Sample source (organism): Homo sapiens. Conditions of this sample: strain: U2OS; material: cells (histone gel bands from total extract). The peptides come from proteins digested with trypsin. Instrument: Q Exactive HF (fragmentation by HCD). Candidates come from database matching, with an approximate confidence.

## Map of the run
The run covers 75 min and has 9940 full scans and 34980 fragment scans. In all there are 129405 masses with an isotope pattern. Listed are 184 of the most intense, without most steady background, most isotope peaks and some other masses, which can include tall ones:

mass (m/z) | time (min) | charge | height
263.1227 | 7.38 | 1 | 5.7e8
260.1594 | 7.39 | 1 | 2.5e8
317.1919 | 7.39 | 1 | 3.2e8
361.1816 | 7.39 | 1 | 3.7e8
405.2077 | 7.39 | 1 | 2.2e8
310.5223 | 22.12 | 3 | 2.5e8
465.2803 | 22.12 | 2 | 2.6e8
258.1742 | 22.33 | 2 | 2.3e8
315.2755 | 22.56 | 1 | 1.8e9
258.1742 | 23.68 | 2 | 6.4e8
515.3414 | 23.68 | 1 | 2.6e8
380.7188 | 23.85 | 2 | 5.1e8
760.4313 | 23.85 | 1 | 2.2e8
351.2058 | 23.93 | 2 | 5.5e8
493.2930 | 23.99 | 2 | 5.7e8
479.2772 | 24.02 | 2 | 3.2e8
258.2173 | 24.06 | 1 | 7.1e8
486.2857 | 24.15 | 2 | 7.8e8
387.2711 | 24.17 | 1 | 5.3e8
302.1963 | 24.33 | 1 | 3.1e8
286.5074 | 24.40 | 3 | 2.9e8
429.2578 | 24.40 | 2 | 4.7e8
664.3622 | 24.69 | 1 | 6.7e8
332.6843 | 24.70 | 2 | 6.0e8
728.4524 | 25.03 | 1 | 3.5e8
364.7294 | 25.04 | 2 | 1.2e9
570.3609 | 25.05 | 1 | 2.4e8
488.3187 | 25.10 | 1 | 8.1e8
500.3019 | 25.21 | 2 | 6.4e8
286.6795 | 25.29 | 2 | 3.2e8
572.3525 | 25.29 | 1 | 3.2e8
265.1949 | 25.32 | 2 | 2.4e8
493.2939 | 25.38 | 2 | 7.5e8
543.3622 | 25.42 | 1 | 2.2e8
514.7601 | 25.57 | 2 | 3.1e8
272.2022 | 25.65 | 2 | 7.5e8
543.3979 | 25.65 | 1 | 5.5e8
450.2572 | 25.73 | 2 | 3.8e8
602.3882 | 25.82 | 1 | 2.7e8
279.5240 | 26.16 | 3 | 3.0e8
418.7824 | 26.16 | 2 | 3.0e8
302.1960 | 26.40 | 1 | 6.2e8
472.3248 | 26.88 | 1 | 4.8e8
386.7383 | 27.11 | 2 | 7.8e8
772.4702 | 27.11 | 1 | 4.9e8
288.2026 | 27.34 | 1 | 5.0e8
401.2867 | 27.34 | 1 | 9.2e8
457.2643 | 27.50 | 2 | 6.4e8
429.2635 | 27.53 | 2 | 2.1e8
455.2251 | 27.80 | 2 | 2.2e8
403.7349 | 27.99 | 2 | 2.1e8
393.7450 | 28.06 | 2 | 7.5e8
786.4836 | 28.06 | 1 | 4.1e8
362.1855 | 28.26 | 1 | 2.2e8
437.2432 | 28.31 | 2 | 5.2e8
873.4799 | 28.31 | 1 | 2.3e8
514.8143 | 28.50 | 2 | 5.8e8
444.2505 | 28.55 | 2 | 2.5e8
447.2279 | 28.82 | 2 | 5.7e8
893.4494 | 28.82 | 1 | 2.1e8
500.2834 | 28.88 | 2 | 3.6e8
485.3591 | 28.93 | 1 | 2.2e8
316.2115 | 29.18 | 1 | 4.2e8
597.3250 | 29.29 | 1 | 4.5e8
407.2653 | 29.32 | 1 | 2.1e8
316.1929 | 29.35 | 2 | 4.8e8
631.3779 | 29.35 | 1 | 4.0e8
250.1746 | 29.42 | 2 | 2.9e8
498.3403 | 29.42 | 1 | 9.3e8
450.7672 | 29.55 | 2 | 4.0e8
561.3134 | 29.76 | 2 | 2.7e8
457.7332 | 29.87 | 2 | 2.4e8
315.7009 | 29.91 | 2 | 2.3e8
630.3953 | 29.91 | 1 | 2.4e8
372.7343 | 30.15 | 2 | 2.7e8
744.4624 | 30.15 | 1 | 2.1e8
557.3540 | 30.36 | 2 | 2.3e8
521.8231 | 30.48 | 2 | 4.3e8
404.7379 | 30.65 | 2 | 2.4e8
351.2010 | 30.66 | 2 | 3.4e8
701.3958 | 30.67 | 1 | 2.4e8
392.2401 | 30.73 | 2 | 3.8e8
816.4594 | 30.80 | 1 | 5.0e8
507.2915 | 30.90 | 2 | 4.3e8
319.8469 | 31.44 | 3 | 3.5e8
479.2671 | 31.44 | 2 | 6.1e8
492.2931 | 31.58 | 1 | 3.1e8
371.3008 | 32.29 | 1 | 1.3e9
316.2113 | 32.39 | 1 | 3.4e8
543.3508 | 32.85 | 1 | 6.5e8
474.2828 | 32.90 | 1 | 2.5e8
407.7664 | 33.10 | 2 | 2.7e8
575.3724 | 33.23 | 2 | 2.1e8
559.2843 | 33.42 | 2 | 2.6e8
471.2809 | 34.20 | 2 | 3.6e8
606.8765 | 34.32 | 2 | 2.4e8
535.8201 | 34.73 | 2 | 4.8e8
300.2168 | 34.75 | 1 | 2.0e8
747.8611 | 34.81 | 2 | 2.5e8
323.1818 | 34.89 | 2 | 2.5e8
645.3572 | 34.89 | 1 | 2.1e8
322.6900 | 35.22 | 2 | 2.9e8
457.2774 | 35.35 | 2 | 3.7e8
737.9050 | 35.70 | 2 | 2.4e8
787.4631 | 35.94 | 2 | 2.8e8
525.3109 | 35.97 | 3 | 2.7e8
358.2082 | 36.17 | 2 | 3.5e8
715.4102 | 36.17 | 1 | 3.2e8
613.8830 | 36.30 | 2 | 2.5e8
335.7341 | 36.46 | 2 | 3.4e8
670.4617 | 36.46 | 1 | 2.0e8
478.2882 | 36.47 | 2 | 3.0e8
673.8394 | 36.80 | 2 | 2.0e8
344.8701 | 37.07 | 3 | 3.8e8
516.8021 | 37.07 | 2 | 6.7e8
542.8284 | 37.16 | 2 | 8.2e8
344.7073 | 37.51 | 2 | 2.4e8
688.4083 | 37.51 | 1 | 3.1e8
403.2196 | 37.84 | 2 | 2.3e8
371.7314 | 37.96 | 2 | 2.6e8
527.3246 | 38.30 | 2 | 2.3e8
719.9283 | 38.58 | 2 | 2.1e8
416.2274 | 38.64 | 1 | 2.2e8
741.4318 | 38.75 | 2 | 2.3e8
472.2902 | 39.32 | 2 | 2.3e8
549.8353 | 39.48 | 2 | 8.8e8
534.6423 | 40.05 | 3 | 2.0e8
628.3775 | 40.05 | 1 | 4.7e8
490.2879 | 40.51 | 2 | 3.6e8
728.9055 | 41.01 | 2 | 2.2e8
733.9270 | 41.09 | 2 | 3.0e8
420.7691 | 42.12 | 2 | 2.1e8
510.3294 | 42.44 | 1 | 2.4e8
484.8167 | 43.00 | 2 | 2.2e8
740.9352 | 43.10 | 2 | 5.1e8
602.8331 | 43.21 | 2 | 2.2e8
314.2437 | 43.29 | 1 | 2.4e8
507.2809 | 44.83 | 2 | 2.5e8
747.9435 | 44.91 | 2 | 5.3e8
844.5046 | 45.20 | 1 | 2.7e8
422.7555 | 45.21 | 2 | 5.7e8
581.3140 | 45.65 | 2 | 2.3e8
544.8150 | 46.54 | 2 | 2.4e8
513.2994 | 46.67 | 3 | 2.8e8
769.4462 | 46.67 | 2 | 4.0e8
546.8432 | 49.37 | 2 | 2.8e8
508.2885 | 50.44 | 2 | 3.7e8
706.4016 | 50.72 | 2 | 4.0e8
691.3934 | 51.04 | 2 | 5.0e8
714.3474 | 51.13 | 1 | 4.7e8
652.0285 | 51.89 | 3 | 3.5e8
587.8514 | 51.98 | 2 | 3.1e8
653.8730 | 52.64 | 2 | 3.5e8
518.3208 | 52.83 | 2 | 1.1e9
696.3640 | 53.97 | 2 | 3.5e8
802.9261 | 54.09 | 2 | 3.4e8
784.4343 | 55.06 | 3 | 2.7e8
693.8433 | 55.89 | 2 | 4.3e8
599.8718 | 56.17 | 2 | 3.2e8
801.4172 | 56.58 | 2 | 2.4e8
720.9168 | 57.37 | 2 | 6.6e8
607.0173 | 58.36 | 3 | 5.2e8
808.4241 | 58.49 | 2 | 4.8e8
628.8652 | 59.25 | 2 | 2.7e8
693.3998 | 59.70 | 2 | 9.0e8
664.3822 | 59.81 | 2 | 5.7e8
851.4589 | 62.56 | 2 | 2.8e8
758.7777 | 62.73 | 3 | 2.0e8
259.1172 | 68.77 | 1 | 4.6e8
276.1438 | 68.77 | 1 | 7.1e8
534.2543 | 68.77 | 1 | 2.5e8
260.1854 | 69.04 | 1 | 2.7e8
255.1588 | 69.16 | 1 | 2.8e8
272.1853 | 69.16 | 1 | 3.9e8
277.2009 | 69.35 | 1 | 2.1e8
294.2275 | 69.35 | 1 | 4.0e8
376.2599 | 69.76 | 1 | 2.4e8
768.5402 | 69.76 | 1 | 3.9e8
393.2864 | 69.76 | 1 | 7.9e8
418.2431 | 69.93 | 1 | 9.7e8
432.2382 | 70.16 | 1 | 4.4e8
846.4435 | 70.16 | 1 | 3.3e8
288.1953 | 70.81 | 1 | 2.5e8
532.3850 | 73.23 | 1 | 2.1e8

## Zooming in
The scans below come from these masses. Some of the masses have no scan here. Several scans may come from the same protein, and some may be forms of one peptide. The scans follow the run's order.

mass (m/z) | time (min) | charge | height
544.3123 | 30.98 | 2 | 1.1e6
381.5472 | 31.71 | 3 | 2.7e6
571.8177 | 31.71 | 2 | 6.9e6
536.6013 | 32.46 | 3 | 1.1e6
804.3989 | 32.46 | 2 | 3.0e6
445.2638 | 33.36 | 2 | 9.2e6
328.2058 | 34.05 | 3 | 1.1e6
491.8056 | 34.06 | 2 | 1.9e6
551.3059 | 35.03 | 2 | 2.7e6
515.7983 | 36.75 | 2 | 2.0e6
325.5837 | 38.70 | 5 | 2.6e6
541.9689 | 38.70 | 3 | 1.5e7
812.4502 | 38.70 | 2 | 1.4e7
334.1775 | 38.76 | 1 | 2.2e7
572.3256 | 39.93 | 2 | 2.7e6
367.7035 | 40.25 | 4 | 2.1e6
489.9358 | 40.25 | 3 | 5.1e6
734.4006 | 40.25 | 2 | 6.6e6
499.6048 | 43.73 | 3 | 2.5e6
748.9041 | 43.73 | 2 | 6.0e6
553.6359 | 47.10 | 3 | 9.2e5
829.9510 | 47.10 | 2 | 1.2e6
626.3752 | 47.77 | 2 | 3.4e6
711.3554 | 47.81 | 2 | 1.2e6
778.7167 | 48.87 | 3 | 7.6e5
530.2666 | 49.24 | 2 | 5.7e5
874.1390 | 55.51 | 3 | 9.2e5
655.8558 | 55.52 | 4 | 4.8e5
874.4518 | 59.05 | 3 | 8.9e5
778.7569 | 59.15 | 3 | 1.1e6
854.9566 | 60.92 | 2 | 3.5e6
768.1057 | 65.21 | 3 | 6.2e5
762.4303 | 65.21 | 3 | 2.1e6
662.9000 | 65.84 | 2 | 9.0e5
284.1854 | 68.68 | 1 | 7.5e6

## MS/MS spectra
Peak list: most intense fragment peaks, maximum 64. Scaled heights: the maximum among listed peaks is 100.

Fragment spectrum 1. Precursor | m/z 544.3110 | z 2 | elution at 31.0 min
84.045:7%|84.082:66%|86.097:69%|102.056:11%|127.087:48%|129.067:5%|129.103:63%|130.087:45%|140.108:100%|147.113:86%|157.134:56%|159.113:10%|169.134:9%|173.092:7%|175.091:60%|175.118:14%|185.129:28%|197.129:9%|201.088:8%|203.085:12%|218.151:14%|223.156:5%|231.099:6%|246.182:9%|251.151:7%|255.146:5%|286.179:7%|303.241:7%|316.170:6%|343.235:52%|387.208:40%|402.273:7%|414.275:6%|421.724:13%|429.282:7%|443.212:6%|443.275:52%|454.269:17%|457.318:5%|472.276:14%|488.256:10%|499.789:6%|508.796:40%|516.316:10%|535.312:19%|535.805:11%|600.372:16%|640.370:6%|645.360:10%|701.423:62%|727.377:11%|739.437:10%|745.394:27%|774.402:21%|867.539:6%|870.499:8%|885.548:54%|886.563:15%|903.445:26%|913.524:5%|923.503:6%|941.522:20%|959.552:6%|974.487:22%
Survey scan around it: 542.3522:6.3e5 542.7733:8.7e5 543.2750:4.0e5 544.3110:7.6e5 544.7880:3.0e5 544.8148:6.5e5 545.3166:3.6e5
Peak identities:
y1	147.113
y2	246.182
y3	343.235
y4	472.276
y5	600.372
y6	701.423
y7	885.548
y7 2+	443.275
y8 2+	508.796
b2	203.085
b3	387.208
b4	488.256
b6	745.394
b7 2+	421.724
b8	941.522
y1-H2O	129.103
y1-NH3	130.087
y4-H2O	454.269
y7-H2O	867.539
y8-H2O 2+	499.789
b6-H2O	727.377
b8-H2O	923.503
a2	175.091
a8	913.524
precursor-H2O 2+	535.312
precursor-NH3 2+	535.805
internal PV-CO	169.134
internal PV	197.129
internal K[Propionyl]T	286.179
internal MK[Propionyl]	316.170
internal K[Propionyl]TK	414.275
E-H2O immonium	84.045
K-NH3 immonium	84.082
E immonium	102.056
Ranking: {"AMK[Propionyl]TKEPVK": "90%"}
From: Heterogeneous nuclear ribonucleoprotein D0 (HNRNPD, Q14103)

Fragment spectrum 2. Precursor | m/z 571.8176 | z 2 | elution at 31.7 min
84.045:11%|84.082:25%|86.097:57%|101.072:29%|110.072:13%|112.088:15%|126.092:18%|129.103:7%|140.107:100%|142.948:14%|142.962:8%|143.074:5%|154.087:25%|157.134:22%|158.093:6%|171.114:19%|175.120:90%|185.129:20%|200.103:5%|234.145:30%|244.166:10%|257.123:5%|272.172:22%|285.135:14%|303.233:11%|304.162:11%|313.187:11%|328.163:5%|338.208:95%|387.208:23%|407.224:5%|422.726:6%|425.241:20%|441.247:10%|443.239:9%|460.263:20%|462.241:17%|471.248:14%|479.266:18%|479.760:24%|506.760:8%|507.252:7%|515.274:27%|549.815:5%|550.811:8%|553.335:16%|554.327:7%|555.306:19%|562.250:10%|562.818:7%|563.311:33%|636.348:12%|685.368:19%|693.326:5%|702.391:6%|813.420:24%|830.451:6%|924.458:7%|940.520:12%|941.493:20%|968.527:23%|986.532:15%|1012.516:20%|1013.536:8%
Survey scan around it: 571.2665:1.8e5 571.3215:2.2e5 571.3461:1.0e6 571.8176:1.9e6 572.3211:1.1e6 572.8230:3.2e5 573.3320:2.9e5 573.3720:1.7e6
Peak identities:
y1	175.120
y2	304.162
y3	460.263
y5	702.391
y6	830.451
y7 2+	479.760
y8 2+	515.274
b2	185.129
b3	313.187
b4	441.247
b5	554.327
b8	968.527
y1-NH3	158.093
y3-NH3	443.239
y5-NH3	685.368
y6-NH3	813.420
y7-NH3	941.493
y7-NH3 2+	471.248
y8-NH3	1012.516
y8-NH3 2+	506.760
a2	157.134
a8	940.520
precursor-H2O 2+	562.818
precursor-NH3 2+	563.311
internal AQ	200.103
internal QQ	257.123
internal AQQ	328.163
E-H2O immonium	84.045
L/I immonium	86.097
Q immonium	101.072
R-NH3 immonium	112.088
Ranking: {"IAQQLERER": "99%"}
From: Charged multivesicular body protein 6 (CHMP6, Q96FZ7)

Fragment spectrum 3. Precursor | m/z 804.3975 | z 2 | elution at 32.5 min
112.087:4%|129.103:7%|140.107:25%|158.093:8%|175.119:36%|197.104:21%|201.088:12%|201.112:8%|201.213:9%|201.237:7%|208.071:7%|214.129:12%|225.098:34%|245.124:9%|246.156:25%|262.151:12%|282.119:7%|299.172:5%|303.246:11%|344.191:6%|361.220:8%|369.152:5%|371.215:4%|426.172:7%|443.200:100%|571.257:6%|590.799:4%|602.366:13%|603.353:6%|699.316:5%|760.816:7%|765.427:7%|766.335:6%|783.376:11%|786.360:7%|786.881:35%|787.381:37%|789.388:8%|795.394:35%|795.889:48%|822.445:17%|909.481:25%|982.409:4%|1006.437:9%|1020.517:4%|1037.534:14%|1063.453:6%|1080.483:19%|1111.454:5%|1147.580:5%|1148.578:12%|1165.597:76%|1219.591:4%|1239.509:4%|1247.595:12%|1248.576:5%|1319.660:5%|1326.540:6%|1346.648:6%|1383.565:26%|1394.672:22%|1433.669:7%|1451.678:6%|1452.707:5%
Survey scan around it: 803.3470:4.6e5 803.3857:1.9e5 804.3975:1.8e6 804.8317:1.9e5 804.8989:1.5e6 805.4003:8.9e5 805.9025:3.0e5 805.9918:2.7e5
Peak identities:
y1	175.119
y2	262.151
y3	361.220
y5	602.366
y6	765.427
y7	822.445
y8	909.481
y9	1037.534
y10	1165.597
y13	1394.672
b2	214.129
b5	443.200
b6	571.257
b7	699.316
b8	786.360
b10	1006.437
b11	1063.453
b12	1247.595
b13	1346.648
b14	1433.669
y1-NH3	158.093
y2-NH3	245.124
y3-NH3	344.191
y9-NH3	1020.517
y10-H2O	1147.580
y10-NH3	1148.578
b2-NH3	197.104
b5-NH3	426.172
a12	1219.591
precursor-H2O 2+	795.394
precursor-NH3 2+	795.889
R-NH3 immonium	112.087
Ranking: {"GRGGDQQSGYGK[Propionyl]VSR": "90%"}
From: a variant or close relative of Heterogeneous nuclear ribonucleoprotein D0 (HNRNPD, Q14103)

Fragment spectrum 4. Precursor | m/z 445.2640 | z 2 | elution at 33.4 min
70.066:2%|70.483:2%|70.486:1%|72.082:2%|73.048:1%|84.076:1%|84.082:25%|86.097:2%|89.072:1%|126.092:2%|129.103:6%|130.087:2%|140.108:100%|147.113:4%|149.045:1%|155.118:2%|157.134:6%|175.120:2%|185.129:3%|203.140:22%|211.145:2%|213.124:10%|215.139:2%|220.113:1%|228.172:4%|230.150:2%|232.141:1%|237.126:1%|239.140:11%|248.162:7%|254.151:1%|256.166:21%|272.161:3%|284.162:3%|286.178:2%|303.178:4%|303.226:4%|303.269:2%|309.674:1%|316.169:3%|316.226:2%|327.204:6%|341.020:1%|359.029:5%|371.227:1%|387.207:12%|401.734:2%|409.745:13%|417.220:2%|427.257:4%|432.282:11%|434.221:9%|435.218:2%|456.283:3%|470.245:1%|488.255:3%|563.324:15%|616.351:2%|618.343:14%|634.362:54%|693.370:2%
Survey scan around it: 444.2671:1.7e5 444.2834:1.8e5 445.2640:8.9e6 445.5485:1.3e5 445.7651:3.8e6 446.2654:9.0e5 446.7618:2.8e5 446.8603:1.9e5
Peak identities:
y1	147.113
y2	248.162
y3	432.282
y4	563.324
y5	634.362
y6 2+	409.745
b2	256.166
b3	327.204
y1-H2O	129.103
y1-NH3	130.087
y2-H2O	230.150
y5-H2O	616.351
b2-NH3	239.140
a2	228.172
internal K[Propionyl]AM	387.207
internal MK[Propionyl]T	417.220
internal AMK[Propionyl]T	488.255
K-NH3 immonium	84.082
Ranking: {"AK[Propionyl]AMK[Propionyl]TK": "90%"}
From: Heterogeneous nuclear ribonucleoprotein D0 (HNRNPD, Q14103)

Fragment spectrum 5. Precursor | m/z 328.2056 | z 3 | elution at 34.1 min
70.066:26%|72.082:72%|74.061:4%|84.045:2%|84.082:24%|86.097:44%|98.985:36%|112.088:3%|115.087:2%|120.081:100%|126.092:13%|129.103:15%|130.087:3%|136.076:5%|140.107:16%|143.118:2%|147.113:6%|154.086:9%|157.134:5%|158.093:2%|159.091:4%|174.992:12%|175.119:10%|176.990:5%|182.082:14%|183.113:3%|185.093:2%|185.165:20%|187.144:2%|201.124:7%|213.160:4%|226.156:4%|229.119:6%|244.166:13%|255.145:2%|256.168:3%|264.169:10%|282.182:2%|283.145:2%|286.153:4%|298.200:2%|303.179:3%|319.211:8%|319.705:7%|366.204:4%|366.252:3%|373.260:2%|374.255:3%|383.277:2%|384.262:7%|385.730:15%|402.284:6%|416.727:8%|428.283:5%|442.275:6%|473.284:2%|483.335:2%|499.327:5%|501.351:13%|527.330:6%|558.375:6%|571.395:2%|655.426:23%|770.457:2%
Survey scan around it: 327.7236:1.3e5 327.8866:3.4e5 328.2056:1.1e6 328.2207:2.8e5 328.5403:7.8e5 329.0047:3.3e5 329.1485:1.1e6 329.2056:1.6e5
Peak identities:
y1	147.113
y1 2+	74.061
y3	374.255
y4	558.375
y5	655.426
y6	770.457
y6 2+	385.730
y7 2+	442.275
b2	213.160
y1-H2O	129.103
y1-NH3	130.087
y2-NH3	201.124
y5-NH3 2+	319.705
a2	185.165
P immonium	70.066
V immonium	72.082
K-NH3 immonium	84.082
L/I immonium	86.097
R-NH3 immonium	112.088
Ranking: {"VIDPK[Propionyl]RAK": "90%"}
From: Heterogeneous nuclear ribonucleoprotein D0 (HNRNPD, Q14103)

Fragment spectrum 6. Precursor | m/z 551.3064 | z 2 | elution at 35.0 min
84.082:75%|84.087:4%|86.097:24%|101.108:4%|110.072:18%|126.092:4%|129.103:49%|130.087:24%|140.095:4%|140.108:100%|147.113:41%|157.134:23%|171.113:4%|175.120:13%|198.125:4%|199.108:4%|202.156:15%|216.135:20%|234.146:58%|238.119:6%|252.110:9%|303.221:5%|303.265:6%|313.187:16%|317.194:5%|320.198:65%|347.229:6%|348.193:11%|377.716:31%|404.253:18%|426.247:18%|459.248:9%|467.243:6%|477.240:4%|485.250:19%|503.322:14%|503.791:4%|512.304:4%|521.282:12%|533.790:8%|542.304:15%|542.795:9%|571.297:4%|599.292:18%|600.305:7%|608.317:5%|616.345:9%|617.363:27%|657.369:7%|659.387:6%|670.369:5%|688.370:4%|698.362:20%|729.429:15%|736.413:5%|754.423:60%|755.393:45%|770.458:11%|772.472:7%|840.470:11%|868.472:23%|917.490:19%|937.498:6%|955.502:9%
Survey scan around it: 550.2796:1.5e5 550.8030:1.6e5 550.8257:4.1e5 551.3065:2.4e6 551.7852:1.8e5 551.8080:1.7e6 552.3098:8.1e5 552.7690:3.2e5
Peak identities:
y1	147.113
y2	234.146
y3	347.229
y4	404.253
y5	503.322
y6	617.363
y7	754.423
y7 2+	377.716
y8	917.490
y8 2+	459.248
b2	348.193
b3	485.250
b4	599.292
b5	698.362
b6	755.393
b7	868.472
b8	955.502
y1-H2O	129.103
y1-NH3	130.087
y2-H2O	216.135
y7-H2O	736.413
b3-H2O	467.243
b8-H2O	937.498
a1	157.134
a2	320.198
a4	571.297
a5	670.369
a7	840.470
precursor-H2O 2+	542.304
precursor-NH3 2+	542.795
internal GL	171.113
internal HN	252.110
K-NH3 immonium	84.082
L/I immonium	86.097
K immonium	101.108
H immonium	110.072
Ranking: {"K[Propionyl]YHNVGLSK": "80%", "[Propionyl]-KYHNVGLSK": "10%"}
From: Heterogeneous nuclear ribonucleoprotein D0 (HNRNPD, Q14103)

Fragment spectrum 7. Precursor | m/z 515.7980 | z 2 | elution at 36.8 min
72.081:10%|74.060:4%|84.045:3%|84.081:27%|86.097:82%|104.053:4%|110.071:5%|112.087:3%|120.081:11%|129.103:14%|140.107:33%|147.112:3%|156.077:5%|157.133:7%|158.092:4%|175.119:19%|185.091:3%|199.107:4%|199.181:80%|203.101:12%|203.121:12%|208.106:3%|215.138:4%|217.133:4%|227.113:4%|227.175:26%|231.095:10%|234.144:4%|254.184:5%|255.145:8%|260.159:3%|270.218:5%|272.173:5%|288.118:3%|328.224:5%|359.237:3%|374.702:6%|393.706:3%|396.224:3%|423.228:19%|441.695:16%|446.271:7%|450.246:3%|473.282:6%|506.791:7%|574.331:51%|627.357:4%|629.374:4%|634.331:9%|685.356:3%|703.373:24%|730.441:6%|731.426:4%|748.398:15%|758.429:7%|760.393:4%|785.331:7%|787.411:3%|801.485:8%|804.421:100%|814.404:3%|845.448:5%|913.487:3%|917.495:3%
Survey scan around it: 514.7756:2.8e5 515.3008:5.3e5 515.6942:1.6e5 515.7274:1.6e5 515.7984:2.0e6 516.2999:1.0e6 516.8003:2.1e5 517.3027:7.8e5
Peak identities:
y1	175.119
y2	359.237
y3	446.271
y5	574.331
y6	703.373
y7	804.421
b2	227.175
b3	328.224
y1-NH3	158.092
y7-H2O 2+	393.706
y8-H2O 2+	450.246
a2	199.181
precursor-H2O 2+	506.791
internal TE-CO	203.101
internal IT	215.138
internal TE	231.095
internal TEG	288.118
T immonium	74.060
E-H2O immonium	84.045
L/I immonium	86.097
R-NH3 immonium	112.087
Ranking: {"LITEGASK[Propionyl]R": "90%"}
From: Isocitrate dehydrogenase [NAD] subunit alpha, mitochondrial (IDH3A, P50213)

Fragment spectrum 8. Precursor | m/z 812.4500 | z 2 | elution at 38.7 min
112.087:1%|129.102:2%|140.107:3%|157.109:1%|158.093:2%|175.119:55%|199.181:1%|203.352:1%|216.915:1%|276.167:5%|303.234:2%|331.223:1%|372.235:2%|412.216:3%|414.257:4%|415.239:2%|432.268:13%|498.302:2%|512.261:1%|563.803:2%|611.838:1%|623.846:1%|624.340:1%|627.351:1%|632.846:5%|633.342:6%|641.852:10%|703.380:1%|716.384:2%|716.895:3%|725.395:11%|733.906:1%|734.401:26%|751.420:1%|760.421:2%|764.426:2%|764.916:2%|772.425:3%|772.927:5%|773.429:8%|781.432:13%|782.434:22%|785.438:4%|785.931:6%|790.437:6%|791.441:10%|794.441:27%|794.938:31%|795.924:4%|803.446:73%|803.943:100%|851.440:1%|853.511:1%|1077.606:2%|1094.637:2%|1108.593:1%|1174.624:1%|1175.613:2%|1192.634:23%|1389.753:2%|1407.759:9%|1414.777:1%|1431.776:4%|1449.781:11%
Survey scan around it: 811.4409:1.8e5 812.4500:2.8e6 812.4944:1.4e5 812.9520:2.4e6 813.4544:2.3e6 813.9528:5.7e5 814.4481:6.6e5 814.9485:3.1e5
Peak identities:
y1	175.119
y2	331.223
y3	432.268
y9 2+	563.803
y10 2+	641.852
b4	498.302
b5	627.351
b7	853.511
b9	1077.606
b10	1192.634
b12	1449.781
b12 2+	725.395
y1-H2O	157.109
y1-NH3	158.093
y3-H2O	414.257
y3-NH3	415.239
y9-H2O	1108.593
y10-H2O 2+	632.846
y10-NH3 2+	633.342
b10-H2O	1174.624
b10-NH3	1175.613
b12-H2O	1431.776
b12-H2O 2+	716.384
a2	199.181
precursor-H2O 2+	803.446
precursor-NH3 2+	803.943
R-NH3 immonium	112.087
Ranking: {"LIDREIISHDTRR": "99%"}
From: NADH-cytochrome b5 reductase 3 (CYB5R3, P00387)

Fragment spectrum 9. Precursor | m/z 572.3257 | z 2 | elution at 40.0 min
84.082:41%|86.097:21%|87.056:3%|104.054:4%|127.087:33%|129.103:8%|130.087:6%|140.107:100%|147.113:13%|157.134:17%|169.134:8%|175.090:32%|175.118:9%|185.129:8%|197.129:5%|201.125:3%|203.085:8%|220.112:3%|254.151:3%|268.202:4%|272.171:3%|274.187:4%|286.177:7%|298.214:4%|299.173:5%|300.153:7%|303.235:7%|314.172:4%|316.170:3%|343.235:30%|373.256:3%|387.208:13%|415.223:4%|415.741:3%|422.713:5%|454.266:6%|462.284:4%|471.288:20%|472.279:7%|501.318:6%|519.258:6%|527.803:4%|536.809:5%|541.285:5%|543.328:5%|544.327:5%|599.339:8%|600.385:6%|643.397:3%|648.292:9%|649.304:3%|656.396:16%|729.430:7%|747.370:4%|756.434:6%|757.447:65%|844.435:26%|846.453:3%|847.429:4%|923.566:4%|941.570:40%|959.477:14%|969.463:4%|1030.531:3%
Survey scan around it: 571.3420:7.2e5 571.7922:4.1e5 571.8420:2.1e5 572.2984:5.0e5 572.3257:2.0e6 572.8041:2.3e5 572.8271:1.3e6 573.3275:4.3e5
Against scan 1, the neutral mass is about 56.03 Da heavier. The peaks in common include that scan's b2, b3, y1, y3 and y4. Moved by the same mass, divided by the ion's charge: scan 1's y5 to 656.396, y6 to 757.447, y7 to 941.570, y7 2+ to 471.288, y8 2+ to 536.809.
Peak identities:
y1	147.113
y3	343.235
y4	472.279
y5	656.396
y6	757.447
y7	941.570
y7 2+	471.288
y8 2+	536.809
b2	203.085
b3	387.208
y1-H2O	129.103
y1-NH3	130.087
y4-H2O	454.266
y7-H2O	923.566
y7-H2O 2+	462.284
y8-H2O 2+	527.803
a2	175.090
internal TK[Propionyl]E	415.223
internal K[Propionyl]TK[Propionyl]E	599.339
K-NH3 immonium	84.082
M immonium	104.054
Ranking: {"AMK[Propionyl]TK[Propionyl]EPVK": "90%"}
From: Heterogeneous nuclear ribonucleoprotein D0 (HNRNPD, Q14103)

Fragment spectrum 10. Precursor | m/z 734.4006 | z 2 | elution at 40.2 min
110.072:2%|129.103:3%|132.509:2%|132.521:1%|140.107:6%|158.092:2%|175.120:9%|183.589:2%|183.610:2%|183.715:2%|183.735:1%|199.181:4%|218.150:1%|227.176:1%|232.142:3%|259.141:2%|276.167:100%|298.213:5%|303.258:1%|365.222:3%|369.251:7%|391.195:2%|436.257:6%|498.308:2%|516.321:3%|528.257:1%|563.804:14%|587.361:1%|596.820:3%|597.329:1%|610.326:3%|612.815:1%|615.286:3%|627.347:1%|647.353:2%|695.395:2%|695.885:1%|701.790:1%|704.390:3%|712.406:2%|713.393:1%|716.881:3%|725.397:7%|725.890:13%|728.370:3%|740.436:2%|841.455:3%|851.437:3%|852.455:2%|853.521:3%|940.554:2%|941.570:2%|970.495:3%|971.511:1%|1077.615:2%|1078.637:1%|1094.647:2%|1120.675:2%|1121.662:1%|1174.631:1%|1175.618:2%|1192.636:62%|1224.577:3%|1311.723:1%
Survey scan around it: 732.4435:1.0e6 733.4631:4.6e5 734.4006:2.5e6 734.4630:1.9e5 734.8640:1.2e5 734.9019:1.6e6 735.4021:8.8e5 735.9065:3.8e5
Against scan 8, this peptide measures about 156.10 Da lighter. The peaks in common include that scan's b4, b5, b7, b9, b10 and y1. Shifted by that mass, divided by the ion's charge: scan 8's b12 2+ to 647.353 (b11 2+ here), y3 to 276.167 (y2 here), y10 2+ to 563.804 (y9 2+ here).
Peak identities:
y1	175.120
y2	276.167
y3	391.195
y4	528.257
y5	615.286
y6	728.370
y7	841.455
y8	970.495
y9 2+	563.804
b2	227.176
b4	498.308
b5	627.347
b6	740.436
b7	853.521
b8	940.554
b9	1077.615
b10	1192.636
b10 2+	596.820
b11 2+	647.353
y1-NH3	158.092
y2-NH3	259.141
b5-NH3	610.326
b10-H2O	1174.631
b10-NH3	1175.618
a2	199.181
precursor-H2O 2+	725.397
precursor-NH3 2+	725.890
H immonium	110.072
Ranking: {"LIDREIISHDTR": "99%"}
From: NADH-cytochrome b5 reductase 3 (CYB5R3, P00387)

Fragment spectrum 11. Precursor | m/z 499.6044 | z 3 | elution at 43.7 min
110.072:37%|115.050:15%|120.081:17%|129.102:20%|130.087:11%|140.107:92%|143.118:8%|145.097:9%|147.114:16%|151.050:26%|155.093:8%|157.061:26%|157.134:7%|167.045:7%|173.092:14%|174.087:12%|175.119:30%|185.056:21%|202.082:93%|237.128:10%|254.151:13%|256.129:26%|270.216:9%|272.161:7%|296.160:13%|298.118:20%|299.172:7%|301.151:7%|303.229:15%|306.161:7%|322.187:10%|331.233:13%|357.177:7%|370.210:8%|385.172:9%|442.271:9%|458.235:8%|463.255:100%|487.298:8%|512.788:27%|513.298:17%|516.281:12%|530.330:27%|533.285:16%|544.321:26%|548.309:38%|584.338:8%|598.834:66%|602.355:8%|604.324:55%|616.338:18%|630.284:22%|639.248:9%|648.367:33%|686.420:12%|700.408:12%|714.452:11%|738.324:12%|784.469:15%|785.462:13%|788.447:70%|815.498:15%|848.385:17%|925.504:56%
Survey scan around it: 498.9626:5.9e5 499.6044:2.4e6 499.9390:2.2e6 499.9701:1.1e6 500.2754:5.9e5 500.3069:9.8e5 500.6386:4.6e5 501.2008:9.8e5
Peak identities:
y1	175.119
y2	306.161
y4	533.285
y5	604.324
y6	788.447
y7	925.504
y7 2+	463.255
y8 2+	512.788
y9 2+	548.309
y10 2+	598.834
y11 2+	648.367
b2	202.082
b3	301.151
b2-NH3	185.056
b4-NH3	385.172
a2	174.087
internal TA-CO	145.097
internal TA	173.092
internal VTA-H2O	254.151
internal VTA	272.161
internal ANI	299.172
internal HK[Propionyl]	322.187
internal K[Propionyl]AN	370.210
H immonium	110.072
Ranking: {"SNVTAVHK[Propionyl]ANIMR": "90%"}
From: Isocitrate dehydrogenase [NAD] subunit alpha, mitochondrial (IDH3A, P50213)

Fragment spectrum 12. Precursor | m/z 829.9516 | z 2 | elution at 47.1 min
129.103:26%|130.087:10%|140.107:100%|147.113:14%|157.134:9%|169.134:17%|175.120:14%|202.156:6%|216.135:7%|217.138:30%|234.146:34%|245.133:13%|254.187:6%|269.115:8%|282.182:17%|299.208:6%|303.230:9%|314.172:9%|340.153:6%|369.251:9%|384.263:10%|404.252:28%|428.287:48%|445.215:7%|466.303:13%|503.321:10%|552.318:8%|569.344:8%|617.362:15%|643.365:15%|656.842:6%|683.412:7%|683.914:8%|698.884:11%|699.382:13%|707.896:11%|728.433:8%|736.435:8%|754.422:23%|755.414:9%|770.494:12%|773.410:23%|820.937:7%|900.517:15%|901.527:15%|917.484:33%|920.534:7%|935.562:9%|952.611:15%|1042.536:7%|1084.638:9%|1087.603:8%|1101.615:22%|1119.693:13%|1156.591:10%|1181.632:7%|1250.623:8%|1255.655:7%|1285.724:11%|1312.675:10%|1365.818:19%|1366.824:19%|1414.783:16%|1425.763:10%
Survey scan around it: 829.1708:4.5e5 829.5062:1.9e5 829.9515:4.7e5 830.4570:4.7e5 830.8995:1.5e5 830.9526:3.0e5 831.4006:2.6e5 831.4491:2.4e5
Peak identities:
y1	147.113
y2	234.146
y4	404.252
y5	503.321
y6	617.362
y7	754.422
y8	917.484
y9	1101.615
y10	1285.724
y10 2+	643.365
y11	1414.783
y11 2+	707.896
y12 2+	773.410
b2	245.133
b7	1042.536
b8	1156.591
b9	1255.655
b10	1312.675
b10 2+	656.842
b11	1425.763
y1-H2O	129.103
y1-NH3	130.087
y2-H2O	216.135
y11-H2O 2+	698.884
y11-NH3 2+	699.382
a2	217.138
internal EK[Propionyl]	314.172
internal K[Propionyl]K[Propionyl]	369.251
internal MEK[Propionyl]	445.215
Ranking: {"IMEK[Propionyl]K[Propionyl]YHNVGLSK": "90%"}
From: Heterogeneous nuclear ribonucleoprotein D0 (HNRNPD, Q14103)

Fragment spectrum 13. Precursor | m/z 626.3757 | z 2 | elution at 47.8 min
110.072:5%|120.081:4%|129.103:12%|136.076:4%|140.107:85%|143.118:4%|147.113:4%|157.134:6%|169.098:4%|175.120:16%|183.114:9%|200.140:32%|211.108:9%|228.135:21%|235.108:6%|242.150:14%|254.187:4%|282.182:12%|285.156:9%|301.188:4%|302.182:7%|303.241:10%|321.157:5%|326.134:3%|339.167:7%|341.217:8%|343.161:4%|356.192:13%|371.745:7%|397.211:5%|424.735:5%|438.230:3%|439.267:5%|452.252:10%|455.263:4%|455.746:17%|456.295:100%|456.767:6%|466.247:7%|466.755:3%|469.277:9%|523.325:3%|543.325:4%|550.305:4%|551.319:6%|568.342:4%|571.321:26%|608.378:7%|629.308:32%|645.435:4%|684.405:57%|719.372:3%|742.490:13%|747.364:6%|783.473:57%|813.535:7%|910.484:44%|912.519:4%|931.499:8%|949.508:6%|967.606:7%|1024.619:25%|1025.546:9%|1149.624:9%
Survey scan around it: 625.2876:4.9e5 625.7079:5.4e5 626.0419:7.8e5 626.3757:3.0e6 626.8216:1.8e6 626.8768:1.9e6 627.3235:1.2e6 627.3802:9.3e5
Peak identities:
y1	175.120
y3	456.295
y4	571.321
y5	684.405
y6	783.473
y8	1024.619
b2	228.135
b3	285.156
b4	469.277
b5	568.342
b6 2+	341.217
y3-NH3	439.267
b2-NH3	211.108
b4-NH3	452.252
b5-NH3	551.319
a2	200.140
internal GK[Propionyl]	242.150
internal PK[Propionyl]-CO	254.187
internal PK[Propionyl]	282.182
internal NGK[Propionyl]	356.192
internal DPK[Propionyl]	397.211
internal NGK[Propionyl]V	455.263
Ranking: {"LNGK[Propionyl]VIDPK[Propionyl]R": "90%"}
From: Heterogeneous nuclear ribonucleoprotein D0 (HNRNPD, Q14103)

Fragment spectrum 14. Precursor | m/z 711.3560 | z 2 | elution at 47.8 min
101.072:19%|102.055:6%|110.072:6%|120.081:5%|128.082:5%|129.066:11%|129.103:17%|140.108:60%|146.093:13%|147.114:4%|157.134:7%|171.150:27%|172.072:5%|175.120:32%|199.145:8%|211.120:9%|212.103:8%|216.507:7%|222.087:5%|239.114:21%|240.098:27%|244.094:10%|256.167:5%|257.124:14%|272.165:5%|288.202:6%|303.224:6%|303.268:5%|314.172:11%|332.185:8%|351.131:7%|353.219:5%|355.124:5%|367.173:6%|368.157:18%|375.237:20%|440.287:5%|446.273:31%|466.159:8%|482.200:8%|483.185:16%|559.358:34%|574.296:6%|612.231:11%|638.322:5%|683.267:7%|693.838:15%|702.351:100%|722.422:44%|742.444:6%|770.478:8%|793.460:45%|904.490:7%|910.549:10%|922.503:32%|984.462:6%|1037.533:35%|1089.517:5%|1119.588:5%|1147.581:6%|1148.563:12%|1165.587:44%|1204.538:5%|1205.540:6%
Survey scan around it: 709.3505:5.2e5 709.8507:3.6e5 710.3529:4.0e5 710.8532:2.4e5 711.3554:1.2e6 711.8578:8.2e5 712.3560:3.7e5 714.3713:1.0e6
Peak identities:
y1	175.120
y2	288.202
y3	375.237
y4	446.273
y5	559.358
y6	722.422
y7	793.460
y8	922.503
y9	1037.533
y10	1165.587
b2	257.124
y8-H2O	904.490
y10-H2O	1147.581
y10-NH3	1148.563
y10-H2O 2+	574.296
y11-H2O 2+	638.322
b2-H2O	239.114
b2-NH3	240.098
b3-H2O	367.173
b3-NH3	368.157
b4-H2O	482.200
b4-NH3	483.185
b5-NH3	612.231
b6-NH3	683.267
a1	101.072
precursor-H2O 2+	702.351
internal QD	244.094
E immonium	102.055
Ranking: {"QQQDEAYLASLR": "99%"}
From: FAS-associated factor 2 (FAF2, Q96CS3)

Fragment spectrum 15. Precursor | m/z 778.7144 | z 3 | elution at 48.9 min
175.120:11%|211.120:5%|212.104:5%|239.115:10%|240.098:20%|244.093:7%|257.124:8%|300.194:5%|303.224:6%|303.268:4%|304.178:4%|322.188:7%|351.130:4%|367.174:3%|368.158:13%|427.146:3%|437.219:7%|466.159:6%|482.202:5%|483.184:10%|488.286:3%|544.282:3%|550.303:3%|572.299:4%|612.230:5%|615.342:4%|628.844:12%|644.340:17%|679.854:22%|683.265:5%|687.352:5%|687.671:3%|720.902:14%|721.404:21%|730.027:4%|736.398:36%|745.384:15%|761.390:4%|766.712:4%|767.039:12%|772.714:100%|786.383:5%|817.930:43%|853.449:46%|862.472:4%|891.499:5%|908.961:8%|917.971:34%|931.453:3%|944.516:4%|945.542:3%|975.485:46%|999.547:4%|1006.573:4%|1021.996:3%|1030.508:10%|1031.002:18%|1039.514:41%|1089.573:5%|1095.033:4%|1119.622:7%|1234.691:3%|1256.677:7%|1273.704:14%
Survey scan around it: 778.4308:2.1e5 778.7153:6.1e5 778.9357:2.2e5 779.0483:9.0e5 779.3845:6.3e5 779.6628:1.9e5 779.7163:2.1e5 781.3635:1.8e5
Peak identities:
y1	175.120
y3	488.286
y5	745.384
y7	931.453
y8 2+	544.282
y10 2+	644.340
y11 2+	679.854
y12 2+	736.398
y13 2+	817.930
y14 2+	853.449
y15 2+	917.971
y16 2+	975.485
y17 2+	1039.514
b2	257.124
y15-H2O 2+	908.961
y17-H2O 2+	1030.508
y17-NH3 2+	1031.002
y18-NH3 2+	1095.033
b2-H2O	239.115
b2-NH3	240.098
b3-H2O	367.174
b3-NH3	368.158
b4-H2O	482.202
b4-NH3	483.184
b5-NH3	612.230
b6-NH3	683.265
b14-H2O 2+	786.383
precursor-H2O 3+	772.714
internal QD	244.093
Ranking: {"QQQDEAYLASLRADQEK[Propionyl]ER": "85%", "something else": "15%"}
From: FAS-associated factor 2 (FAF2, Q96CS3)

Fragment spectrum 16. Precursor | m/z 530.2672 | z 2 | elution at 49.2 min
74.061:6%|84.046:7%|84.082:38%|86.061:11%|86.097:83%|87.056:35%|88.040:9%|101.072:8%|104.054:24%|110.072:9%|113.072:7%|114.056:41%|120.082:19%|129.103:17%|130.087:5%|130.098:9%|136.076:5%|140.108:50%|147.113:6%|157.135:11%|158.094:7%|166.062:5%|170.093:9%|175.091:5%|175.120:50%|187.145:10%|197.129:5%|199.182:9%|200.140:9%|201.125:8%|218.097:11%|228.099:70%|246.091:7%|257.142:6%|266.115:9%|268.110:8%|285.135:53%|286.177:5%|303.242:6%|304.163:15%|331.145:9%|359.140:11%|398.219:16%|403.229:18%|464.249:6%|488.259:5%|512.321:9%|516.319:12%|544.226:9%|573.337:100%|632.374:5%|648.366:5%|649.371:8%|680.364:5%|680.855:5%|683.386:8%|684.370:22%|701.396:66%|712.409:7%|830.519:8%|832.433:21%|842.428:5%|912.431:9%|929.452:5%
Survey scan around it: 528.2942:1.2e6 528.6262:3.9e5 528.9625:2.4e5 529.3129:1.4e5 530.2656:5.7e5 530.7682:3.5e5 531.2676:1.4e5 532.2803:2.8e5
Peak identities:
y1	175.120
y2	304.163
y3	403.229
y4	516.319
y5	573.337
y6	701.396
y7	832.433
b1	114.056
b2	228.099
b3	359.140
b5	544.226
y1-NH3	158.094
y6-H2O	683.386
y6-NH3	684.370
y8-NH3	929.452
a1	86.061
a3	331.145
internal NM-CO	218.097
internal NM	246.091
E-H2O immonium	84.046
L/I immonium	86.097
N immonium	87.056
Q immonium	101.072
M immonium	104.054
Ranking: {"[Acetyl]-ANMQGLVER": "99%"}
From: Adenylyl cyclase-associated protein 2 (CAP2, P40123)

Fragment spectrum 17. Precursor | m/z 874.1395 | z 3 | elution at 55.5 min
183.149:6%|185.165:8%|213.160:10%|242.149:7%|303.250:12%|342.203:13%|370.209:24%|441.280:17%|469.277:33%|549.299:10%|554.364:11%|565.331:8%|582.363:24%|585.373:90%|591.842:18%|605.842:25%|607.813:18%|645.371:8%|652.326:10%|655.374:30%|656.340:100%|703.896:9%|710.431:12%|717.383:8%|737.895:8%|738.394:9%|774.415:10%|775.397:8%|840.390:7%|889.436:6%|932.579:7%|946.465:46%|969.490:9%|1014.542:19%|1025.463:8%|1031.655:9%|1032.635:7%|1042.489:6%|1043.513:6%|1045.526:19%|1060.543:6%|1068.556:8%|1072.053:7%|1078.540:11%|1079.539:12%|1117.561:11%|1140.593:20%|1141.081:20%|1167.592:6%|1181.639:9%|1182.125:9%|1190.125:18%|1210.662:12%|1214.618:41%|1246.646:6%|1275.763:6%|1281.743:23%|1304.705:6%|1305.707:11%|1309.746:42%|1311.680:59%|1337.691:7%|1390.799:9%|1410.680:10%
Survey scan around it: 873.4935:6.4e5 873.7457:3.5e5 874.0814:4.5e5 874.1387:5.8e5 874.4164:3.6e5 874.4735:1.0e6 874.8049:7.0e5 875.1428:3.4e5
Peak identities:
y8	1060.543
y9	1117.561
y10	1214.618
y10 2+	607.813
y11	1311.680
y11 2+	656.340
y17 2+	1014.542
y18 2+	1072.053
y19 2+	1140.593
y20 2+	1190.125
y21 2+	1246.646
b9 2+	549.299
b10	1210.662
b10 2+	605.842
b11	1309.746
b11 2+	655.374
b12 2+	703.896
y8-NH3	1043.513
b6-H2O	738.394
a11	1281.743
internal IV-CO	185.165
internal IV	213.160
Ranking: {"KIVHDYRQGIVPPGLTENELWR": "99%"}
From: Sideroflexin-1 (SFXN1, Q9H9B4)

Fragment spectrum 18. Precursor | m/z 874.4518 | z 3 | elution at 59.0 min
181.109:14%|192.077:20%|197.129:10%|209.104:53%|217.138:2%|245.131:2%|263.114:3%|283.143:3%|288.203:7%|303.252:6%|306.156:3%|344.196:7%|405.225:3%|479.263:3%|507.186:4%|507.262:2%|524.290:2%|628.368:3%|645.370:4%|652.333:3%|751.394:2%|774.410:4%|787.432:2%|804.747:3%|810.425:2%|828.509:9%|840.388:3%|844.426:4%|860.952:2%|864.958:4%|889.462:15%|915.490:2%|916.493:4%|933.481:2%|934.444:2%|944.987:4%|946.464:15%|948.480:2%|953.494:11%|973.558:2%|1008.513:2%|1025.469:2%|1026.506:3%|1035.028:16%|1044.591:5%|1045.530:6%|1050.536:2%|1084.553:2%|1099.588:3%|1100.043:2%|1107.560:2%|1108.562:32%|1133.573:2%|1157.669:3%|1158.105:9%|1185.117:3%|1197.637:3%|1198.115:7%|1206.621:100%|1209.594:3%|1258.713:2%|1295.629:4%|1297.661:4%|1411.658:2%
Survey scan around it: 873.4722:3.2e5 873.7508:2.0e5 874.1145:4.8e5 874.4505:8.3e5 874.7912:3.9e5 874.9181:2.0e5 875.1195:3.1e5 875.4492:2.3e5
Peak identities:
y2	288.203
y6	828.509
y13 2+	810.425
y14 2+	860.952
y15 2+	889.462
y16 2+	953.494
y17 2+	1035.028
y18 2+	1108.562
y19 2+	1158.105
y20 2+	1206.621
y20 3+	804.747
b2	209.104
b3	306.156
b4	405.225
y16-NH3 2+	944.987
y17-NH3 2+	1026.506
y18-NH3 2+	1100.043
y20-NH3 2+	1198.115
a2	181.109
internal PV	197.129
internal PVF	344.196
internal PVFY	507.262
Ranking: {"AHPVFYQGTYSQALNDAK[Propionyl]RELR isolated at M+1": "40%", "something else": "60%"}
From: FAS-associated factor 2 (FAF2, Q96CS3), if the peptide is right

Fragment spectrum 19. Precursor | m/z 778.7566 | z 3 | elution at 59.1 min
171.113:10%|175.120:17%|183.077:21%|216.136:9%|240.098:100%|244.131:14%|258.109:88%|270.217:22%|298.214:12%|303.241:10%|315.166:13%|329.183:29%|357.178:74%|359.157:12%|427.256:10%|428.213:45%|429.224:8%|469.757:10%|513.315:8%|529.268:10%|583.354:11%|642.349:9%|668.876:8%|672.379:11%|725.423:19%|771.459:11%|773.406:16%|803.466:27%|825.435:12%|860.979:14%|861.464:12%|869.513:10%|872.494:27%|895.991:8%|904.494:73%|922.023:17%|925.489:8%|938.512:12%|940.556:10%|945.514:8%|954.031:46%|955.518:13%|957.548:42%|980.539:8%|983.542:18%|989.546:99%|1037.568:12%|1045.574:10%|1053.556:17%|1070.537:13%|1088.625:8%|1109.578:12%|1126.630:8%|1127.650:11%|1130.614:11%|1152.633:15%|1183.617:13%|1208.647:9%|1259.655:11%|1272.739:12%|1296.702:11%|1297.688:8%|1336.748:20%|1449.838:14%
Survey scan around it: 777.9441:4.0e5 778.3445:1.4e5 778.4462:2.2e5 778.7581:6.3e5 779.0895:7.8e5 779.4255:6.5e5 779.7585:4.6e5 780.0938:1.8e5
Peak identities: -
Ranking: not identified

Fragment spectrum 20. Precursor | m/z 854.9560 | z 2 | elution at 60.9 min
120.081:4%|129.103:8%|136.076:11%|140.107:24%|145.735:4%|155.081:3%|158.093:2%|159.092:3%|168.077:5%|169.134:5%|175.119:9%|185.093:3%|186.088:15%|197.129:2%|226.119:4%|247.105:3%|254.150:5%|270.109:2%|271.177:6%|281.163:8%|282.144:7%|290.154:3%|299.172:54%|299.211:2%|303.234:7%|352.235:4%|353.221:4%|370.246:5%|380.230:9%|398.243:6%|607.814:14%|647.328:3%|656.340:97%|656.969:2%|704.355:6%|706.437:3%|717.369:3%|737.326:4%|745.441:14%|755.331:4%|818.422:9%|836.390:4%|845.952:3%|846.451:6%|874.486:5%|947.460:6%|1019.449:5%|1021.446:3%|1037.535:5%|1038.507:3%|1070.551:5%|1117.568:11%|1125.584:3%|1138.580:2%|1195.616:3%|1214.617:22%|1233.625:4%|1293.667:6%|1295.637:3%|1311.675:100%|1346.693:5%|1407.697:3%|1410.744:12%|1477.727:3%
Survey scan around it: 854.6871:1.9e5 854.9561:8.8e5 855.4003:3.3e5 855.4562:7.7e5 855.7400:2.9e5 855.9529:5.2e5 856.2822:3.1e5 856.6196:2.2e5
Relative to scan 17, the neutral mass is about 911.50 Da lighter. Recurring here: scan 17's y9, y10, y10 2+, y11 and y11 2+. Shifted by that mass: scan 17's b10 to 299.172 (b3 here), b11 to 398.243 (b4 here).
Peak identities:
y1	175.119
y5	717.369
y7	947.460
y9	1117.568
y10	1214.617
y10 2+	607.814
y11	1311.675
y11 2+	656.340
y12	1410.744
b2	186.088
b3	299.172
b4	398.243
y11-H2O	1293.667
b2-H2O	168.077
b3-H2O	281.163
b3-NH3	282.144
b4-H2O	380.230
a2	158.093
a3	271.177
a4	370.246
precursor-H2O 2+	845.952
precursor-NH3 2+	846.451
internal PG	155.081
internal VP-CO	169.134
internal VP	197.129
W immonium	159.092
Ranking: {"QGIVPPGLTENELWR": "98%"}
From: Sideroflexin-1 (SFXN1, Q9H9B4)

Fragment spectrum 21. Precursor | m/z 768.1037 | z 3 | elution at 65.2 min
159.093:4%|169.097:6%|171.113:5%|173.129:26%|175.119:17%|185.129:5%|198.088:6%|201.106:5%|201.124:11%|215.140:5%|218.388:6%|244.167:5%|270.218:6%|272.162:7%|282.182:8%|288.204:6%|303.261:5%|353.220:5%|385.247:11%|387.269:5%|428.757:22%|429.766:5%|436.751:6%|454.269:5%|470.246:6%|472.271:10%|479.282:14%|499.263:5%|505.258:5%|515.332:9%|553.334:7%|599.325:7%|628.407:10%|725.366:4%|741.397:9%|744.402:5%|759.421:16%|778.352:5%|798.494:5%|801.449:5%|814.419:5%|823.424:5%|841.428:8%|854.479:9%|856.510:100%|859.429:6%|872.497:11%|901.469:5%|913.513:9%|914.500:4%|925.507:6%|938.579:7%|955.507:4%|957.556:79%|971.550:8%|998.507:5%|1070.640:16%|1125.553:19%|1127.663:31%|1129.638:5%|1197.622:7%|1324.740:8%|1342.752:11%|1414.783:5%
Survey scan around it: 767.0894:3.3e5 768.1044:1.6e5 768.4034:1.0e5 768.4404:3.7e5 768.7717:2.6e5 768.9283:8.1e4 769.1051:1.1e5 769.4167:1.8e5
Peak identities:
y1	175.119
y2	288.204
y3	387.269
y4	515.332
y5	628.407
y7	856.510
y7 2+	428.757
y8	957.556
y8 2+	479.282
y9	1070.640
y10	1127.663
y13	1342.752
b2	201.124
b3	385.247
b4	472.271
y13-H2O	1324.740
b4-H2O	454.269
b5-H2O	553.334
a2	173.129
internal GI	171.113
internal IA	185.129
internal IT	215.140
internal K[Propionyl]S-CO	244.167
internal K[Propionyl]S	272.162
internal PMLQ	470.246
Ranking: {"TVK[Propionyl]SVGM[Oxidation]IAGGTGITPMLQVIR isolated at M+1": "90%"}
From: NADH-cytochrome b5 reductase 3 (CYB5R3, P00387)

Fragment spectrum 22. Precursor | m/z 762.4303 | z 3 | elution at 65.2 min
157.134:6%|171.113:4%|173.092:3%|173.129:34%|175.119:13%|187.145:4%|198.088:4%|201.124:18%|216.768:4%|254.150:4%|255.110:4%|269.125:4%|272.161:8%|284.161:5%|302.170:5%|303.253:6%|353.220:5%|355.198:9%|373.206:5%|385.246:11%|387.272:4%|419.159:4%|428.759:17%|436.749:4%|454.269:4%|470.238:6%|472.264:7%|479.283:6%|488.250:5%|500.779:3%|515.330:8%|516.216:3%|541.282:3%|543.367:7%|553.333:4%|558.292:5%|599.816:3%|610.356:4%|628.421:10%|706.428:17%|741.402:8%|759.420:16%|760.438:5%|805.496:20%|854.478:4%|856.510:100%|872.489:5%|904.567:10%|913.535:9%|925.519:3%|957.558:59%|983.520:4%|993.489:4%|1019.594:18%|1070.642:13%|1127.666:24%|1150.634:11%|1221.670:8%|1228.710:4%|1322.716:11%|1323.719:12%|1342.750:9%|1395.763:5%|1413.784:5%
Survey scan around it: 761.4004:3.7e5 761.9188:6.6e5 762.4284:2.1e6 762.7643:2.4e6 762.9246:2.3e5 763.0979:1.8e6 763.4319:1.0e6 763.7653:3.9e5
Peak identities:
y1	175.119
y3	387.272
y4	515.330
y5	628.421
y7	856.510
y7 2+	428.759
y8	957.558
y8 2+	479.283
y9	1070.642
y10	1127.666
y11	1228.710
y13	1342.750
y14	1413.784
b2	201.124
b3	385.246
b8	872.489
b8 2+	436.749
b9 2+	472.264
b10 2+	500.779
b4-H2O	454.269
b5-H2O	553.333
b6-H2O	610.356
b7-H2O	741.402
b8-H2O	854.478
b9-H2O	925.519
b10-NH3	983.520
b13-NH3 2+	599.816
a2	173.129
internal GI	171.113
internal K[Propionyl]S-H2O	254.150
internal K[Propionyl]S	272.161
internal TGIT	373.206
Ranking: {"TVK[Propionyl]SVGMIAGGTGITPMLQVIR": "90%"}
From: NADH-cytochrome b5 reductase 3 (CYB5R3, P00387)

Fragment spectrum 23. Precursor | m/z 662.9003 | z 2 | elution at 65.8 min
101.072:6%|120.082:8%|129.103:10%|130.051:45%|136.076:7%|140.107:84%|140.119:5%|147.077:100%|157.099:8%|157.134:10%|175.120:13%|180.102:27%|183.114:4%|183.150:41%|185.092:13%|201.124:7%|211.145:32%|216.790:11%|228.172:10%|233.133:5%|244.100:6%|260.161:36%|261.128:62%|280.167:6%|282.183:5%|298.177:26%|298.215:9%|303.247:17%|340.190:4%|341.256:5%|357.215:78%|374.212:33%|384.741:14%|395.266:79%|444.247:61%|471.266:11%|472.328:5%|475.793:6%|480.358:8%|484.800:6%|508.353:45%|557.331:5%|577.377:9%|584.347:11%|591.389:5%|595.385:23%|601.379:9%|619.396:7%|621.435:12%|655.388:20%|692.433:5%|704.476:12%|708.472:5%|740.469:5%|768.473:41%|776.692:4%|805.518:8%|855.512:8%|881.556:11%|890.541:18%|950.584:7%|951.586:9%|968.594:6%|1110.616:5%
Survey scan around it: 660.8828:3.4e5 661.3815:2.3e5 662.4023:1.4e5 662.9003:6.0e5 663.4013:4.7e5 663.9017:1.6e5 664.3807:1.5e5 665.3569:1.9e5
Peak identities:
y1	147.077
y2	260.161
y3	357.215
y4	444.247
y5	557.331
y8	951.586
b2	261.128
b3	374.212
b4	471.266
b5	584.347
b6	768.473
b6 2+	384.741
b7	881.556
b8	968.594
b8 2+	484.800
y1-NH3	130.051
y3-NH3	340.190
b6-CH4SO	704.476
b8-H2O	950.584
b8-H2O 2+	475.793
a2	233.133
internal SP-CO	157.099
internal IS-H2O	183.114
internal IP-CO	183.150
internal SP	185.092
internal IS	201.124
internal IP	211.145
internal ISP-H2O	280.167
internal ISP	298.177
internal LK[Propionyl]	298.215
internal PLK[Propionyl]	395.266
internal IPLK[Propionyl]	508.353
internal PLK[Propionyl]IS	595.385
internal PLK[Propionyl]ISP	692.433
Q immonium	101.072
Ranking: {"IM[Oxidation]IPLK[Propionyl]ISPLQ": "90%"}
From: Protein NipSnap homolog 1 (NIPSNAP1, Q9BPW8)

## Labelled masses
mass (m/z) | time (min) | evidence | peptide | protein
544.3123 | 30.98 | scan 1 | AMK[Propionyl]TKEPVK | HNRNPD
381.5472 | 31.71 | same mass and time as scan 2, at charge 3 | IAQQLERER | CHMP6
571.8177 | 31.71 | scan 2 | IAQQLERER | CHMP6
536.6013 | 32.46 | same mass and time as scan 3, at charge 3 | GRGGDQQSGYGK[Propionyl]VSR | a variant or close relative of HNRNPD
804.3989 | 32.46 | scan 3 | GRGGDQQSGYGK[Propionyl]VSR | a variant or close relative of HNRNPD
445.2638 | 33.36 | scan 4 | AK[Propionyl]AMK[Propionyl]TK | HNRNPD
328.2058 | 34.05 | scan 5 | VIDPK[Propionyl]RAK | HNRNPD
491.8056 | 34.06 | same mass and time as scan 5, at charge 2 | VIDPK[Propionyl]RAK | HNRNPD
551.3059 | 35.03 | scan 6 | K[Propionyl]YHNVGLSK (site uncertain) | HNRNPD
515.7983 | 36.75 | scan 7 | LITEGASK[Propionyl]R | IDH3A
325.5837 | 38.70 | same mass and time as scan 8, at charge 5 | LIDREIISHDTRR | CYB5R3
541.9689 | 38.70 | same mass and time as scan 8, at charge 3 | LIDREIISHDTRR | CYB5R3
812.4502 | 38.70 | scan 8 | LIDREIISHDTRR | CYB5R3
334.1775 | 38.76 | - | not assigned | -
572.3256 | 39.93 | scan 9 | AMK[Propionyl]TK[Propionyl]EPVK | HNRNPD
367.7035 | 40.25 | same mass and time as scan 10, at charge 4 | LIDREIISHDTR | CYB5R3
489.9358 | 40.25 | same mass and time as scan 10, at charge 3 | LIDREIISHDTR | CYB5R3
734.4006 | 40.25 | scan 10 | LIDREIISHDTR | CYB5R3
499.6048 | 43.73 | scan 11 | SNVTAVHK[Propionyl]ANIMR | IDH3A
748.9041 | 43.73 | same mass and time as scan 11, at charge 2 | SNVTAVHK[Propionyl]ANIMR | IDH3A
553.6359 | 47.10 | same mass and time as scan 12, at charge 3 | IMEK[Propionyl]K[Propionyl]YHNVGLSK | HNRNPD
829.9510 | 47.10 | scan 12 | IMEK[Propionyl]K[Propionyl]YHNVGLSK | HNRNPD
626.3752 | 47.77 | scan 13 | LNGK[Propionyl]VIDPK[Propionyl]R | HNRNPD
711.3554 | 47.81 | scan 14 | QQQDEAYLASLR | FAF2
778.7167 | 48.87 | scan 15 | QQQDEAYLASLRADQEK[Propionyl]ER | FAF2
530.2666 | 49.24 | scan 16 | [Acetyl]-ANMQGLVER | CAP2
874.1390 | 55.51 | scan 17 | KIVHDYRQGIVPPGLTENELWR | SFXN1
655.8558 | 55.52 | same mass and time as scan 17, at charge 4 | KIVHDYRQGIVPPGLTENELWR | SFXN1
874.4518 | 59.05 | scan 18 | AHPVFYQGTYSQALNDAK[Propionyl]RELR isolated at M+1 (only a guess) | FAF2, if the peptide is right
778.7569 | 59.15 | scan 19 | not assigned | -
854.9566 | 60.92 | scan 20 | QGIVPPGLTENELWR | SFXN1
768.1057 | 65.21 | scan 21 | TVK[Propionyl]SVGM[Oxidation]IAGGTGITPMLQVIR isolated at M+1 | CYB5R3
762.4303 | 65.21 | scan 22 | TVK[Propionyl]SVGMIAGGTGITPMLQVIR | CYB5R3
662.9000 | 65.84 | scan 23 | IM[Oxidation]IPLK[Propionyl]ISPLQ | NIPSNAP1
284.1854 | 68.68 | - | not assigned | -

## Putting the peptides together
- Scans 1, 3, 4, 5, 6, 9, 12 and 13: 7 peptides of Heterogeneous nuclear ribonucleoprotein D0 (HNRNPD, Q14103) or of its close relatives.
- Scans 7 and 11: 2 peptides of Isocitrate dehydrogenase [NAD] subunit alpha, mitochondrial (IDH3A, P50213). These scans cover residues 170-178 and 193-205 of its 366 residues.
- Scans 8, 10, 21 and 22: 3 peptides of NADH-cytochrome b5 reductase 3 (CYB5R3, P00387). These scans cover residues 47-59 and 171-192 of its 301 residues.
- Scans 14 and 15: 2 peptides of FAS-associated factor 2 (FAF2, Q96CS3). These scans cover residues 291-309 of its 445 residues. Scan 18 may belong here too.
- Scans 17 and 20: 2 peptides of Sideroflexin-1 (SFXN1, Q9H9B4). These scans cover residues 49-70 of its 322 residues.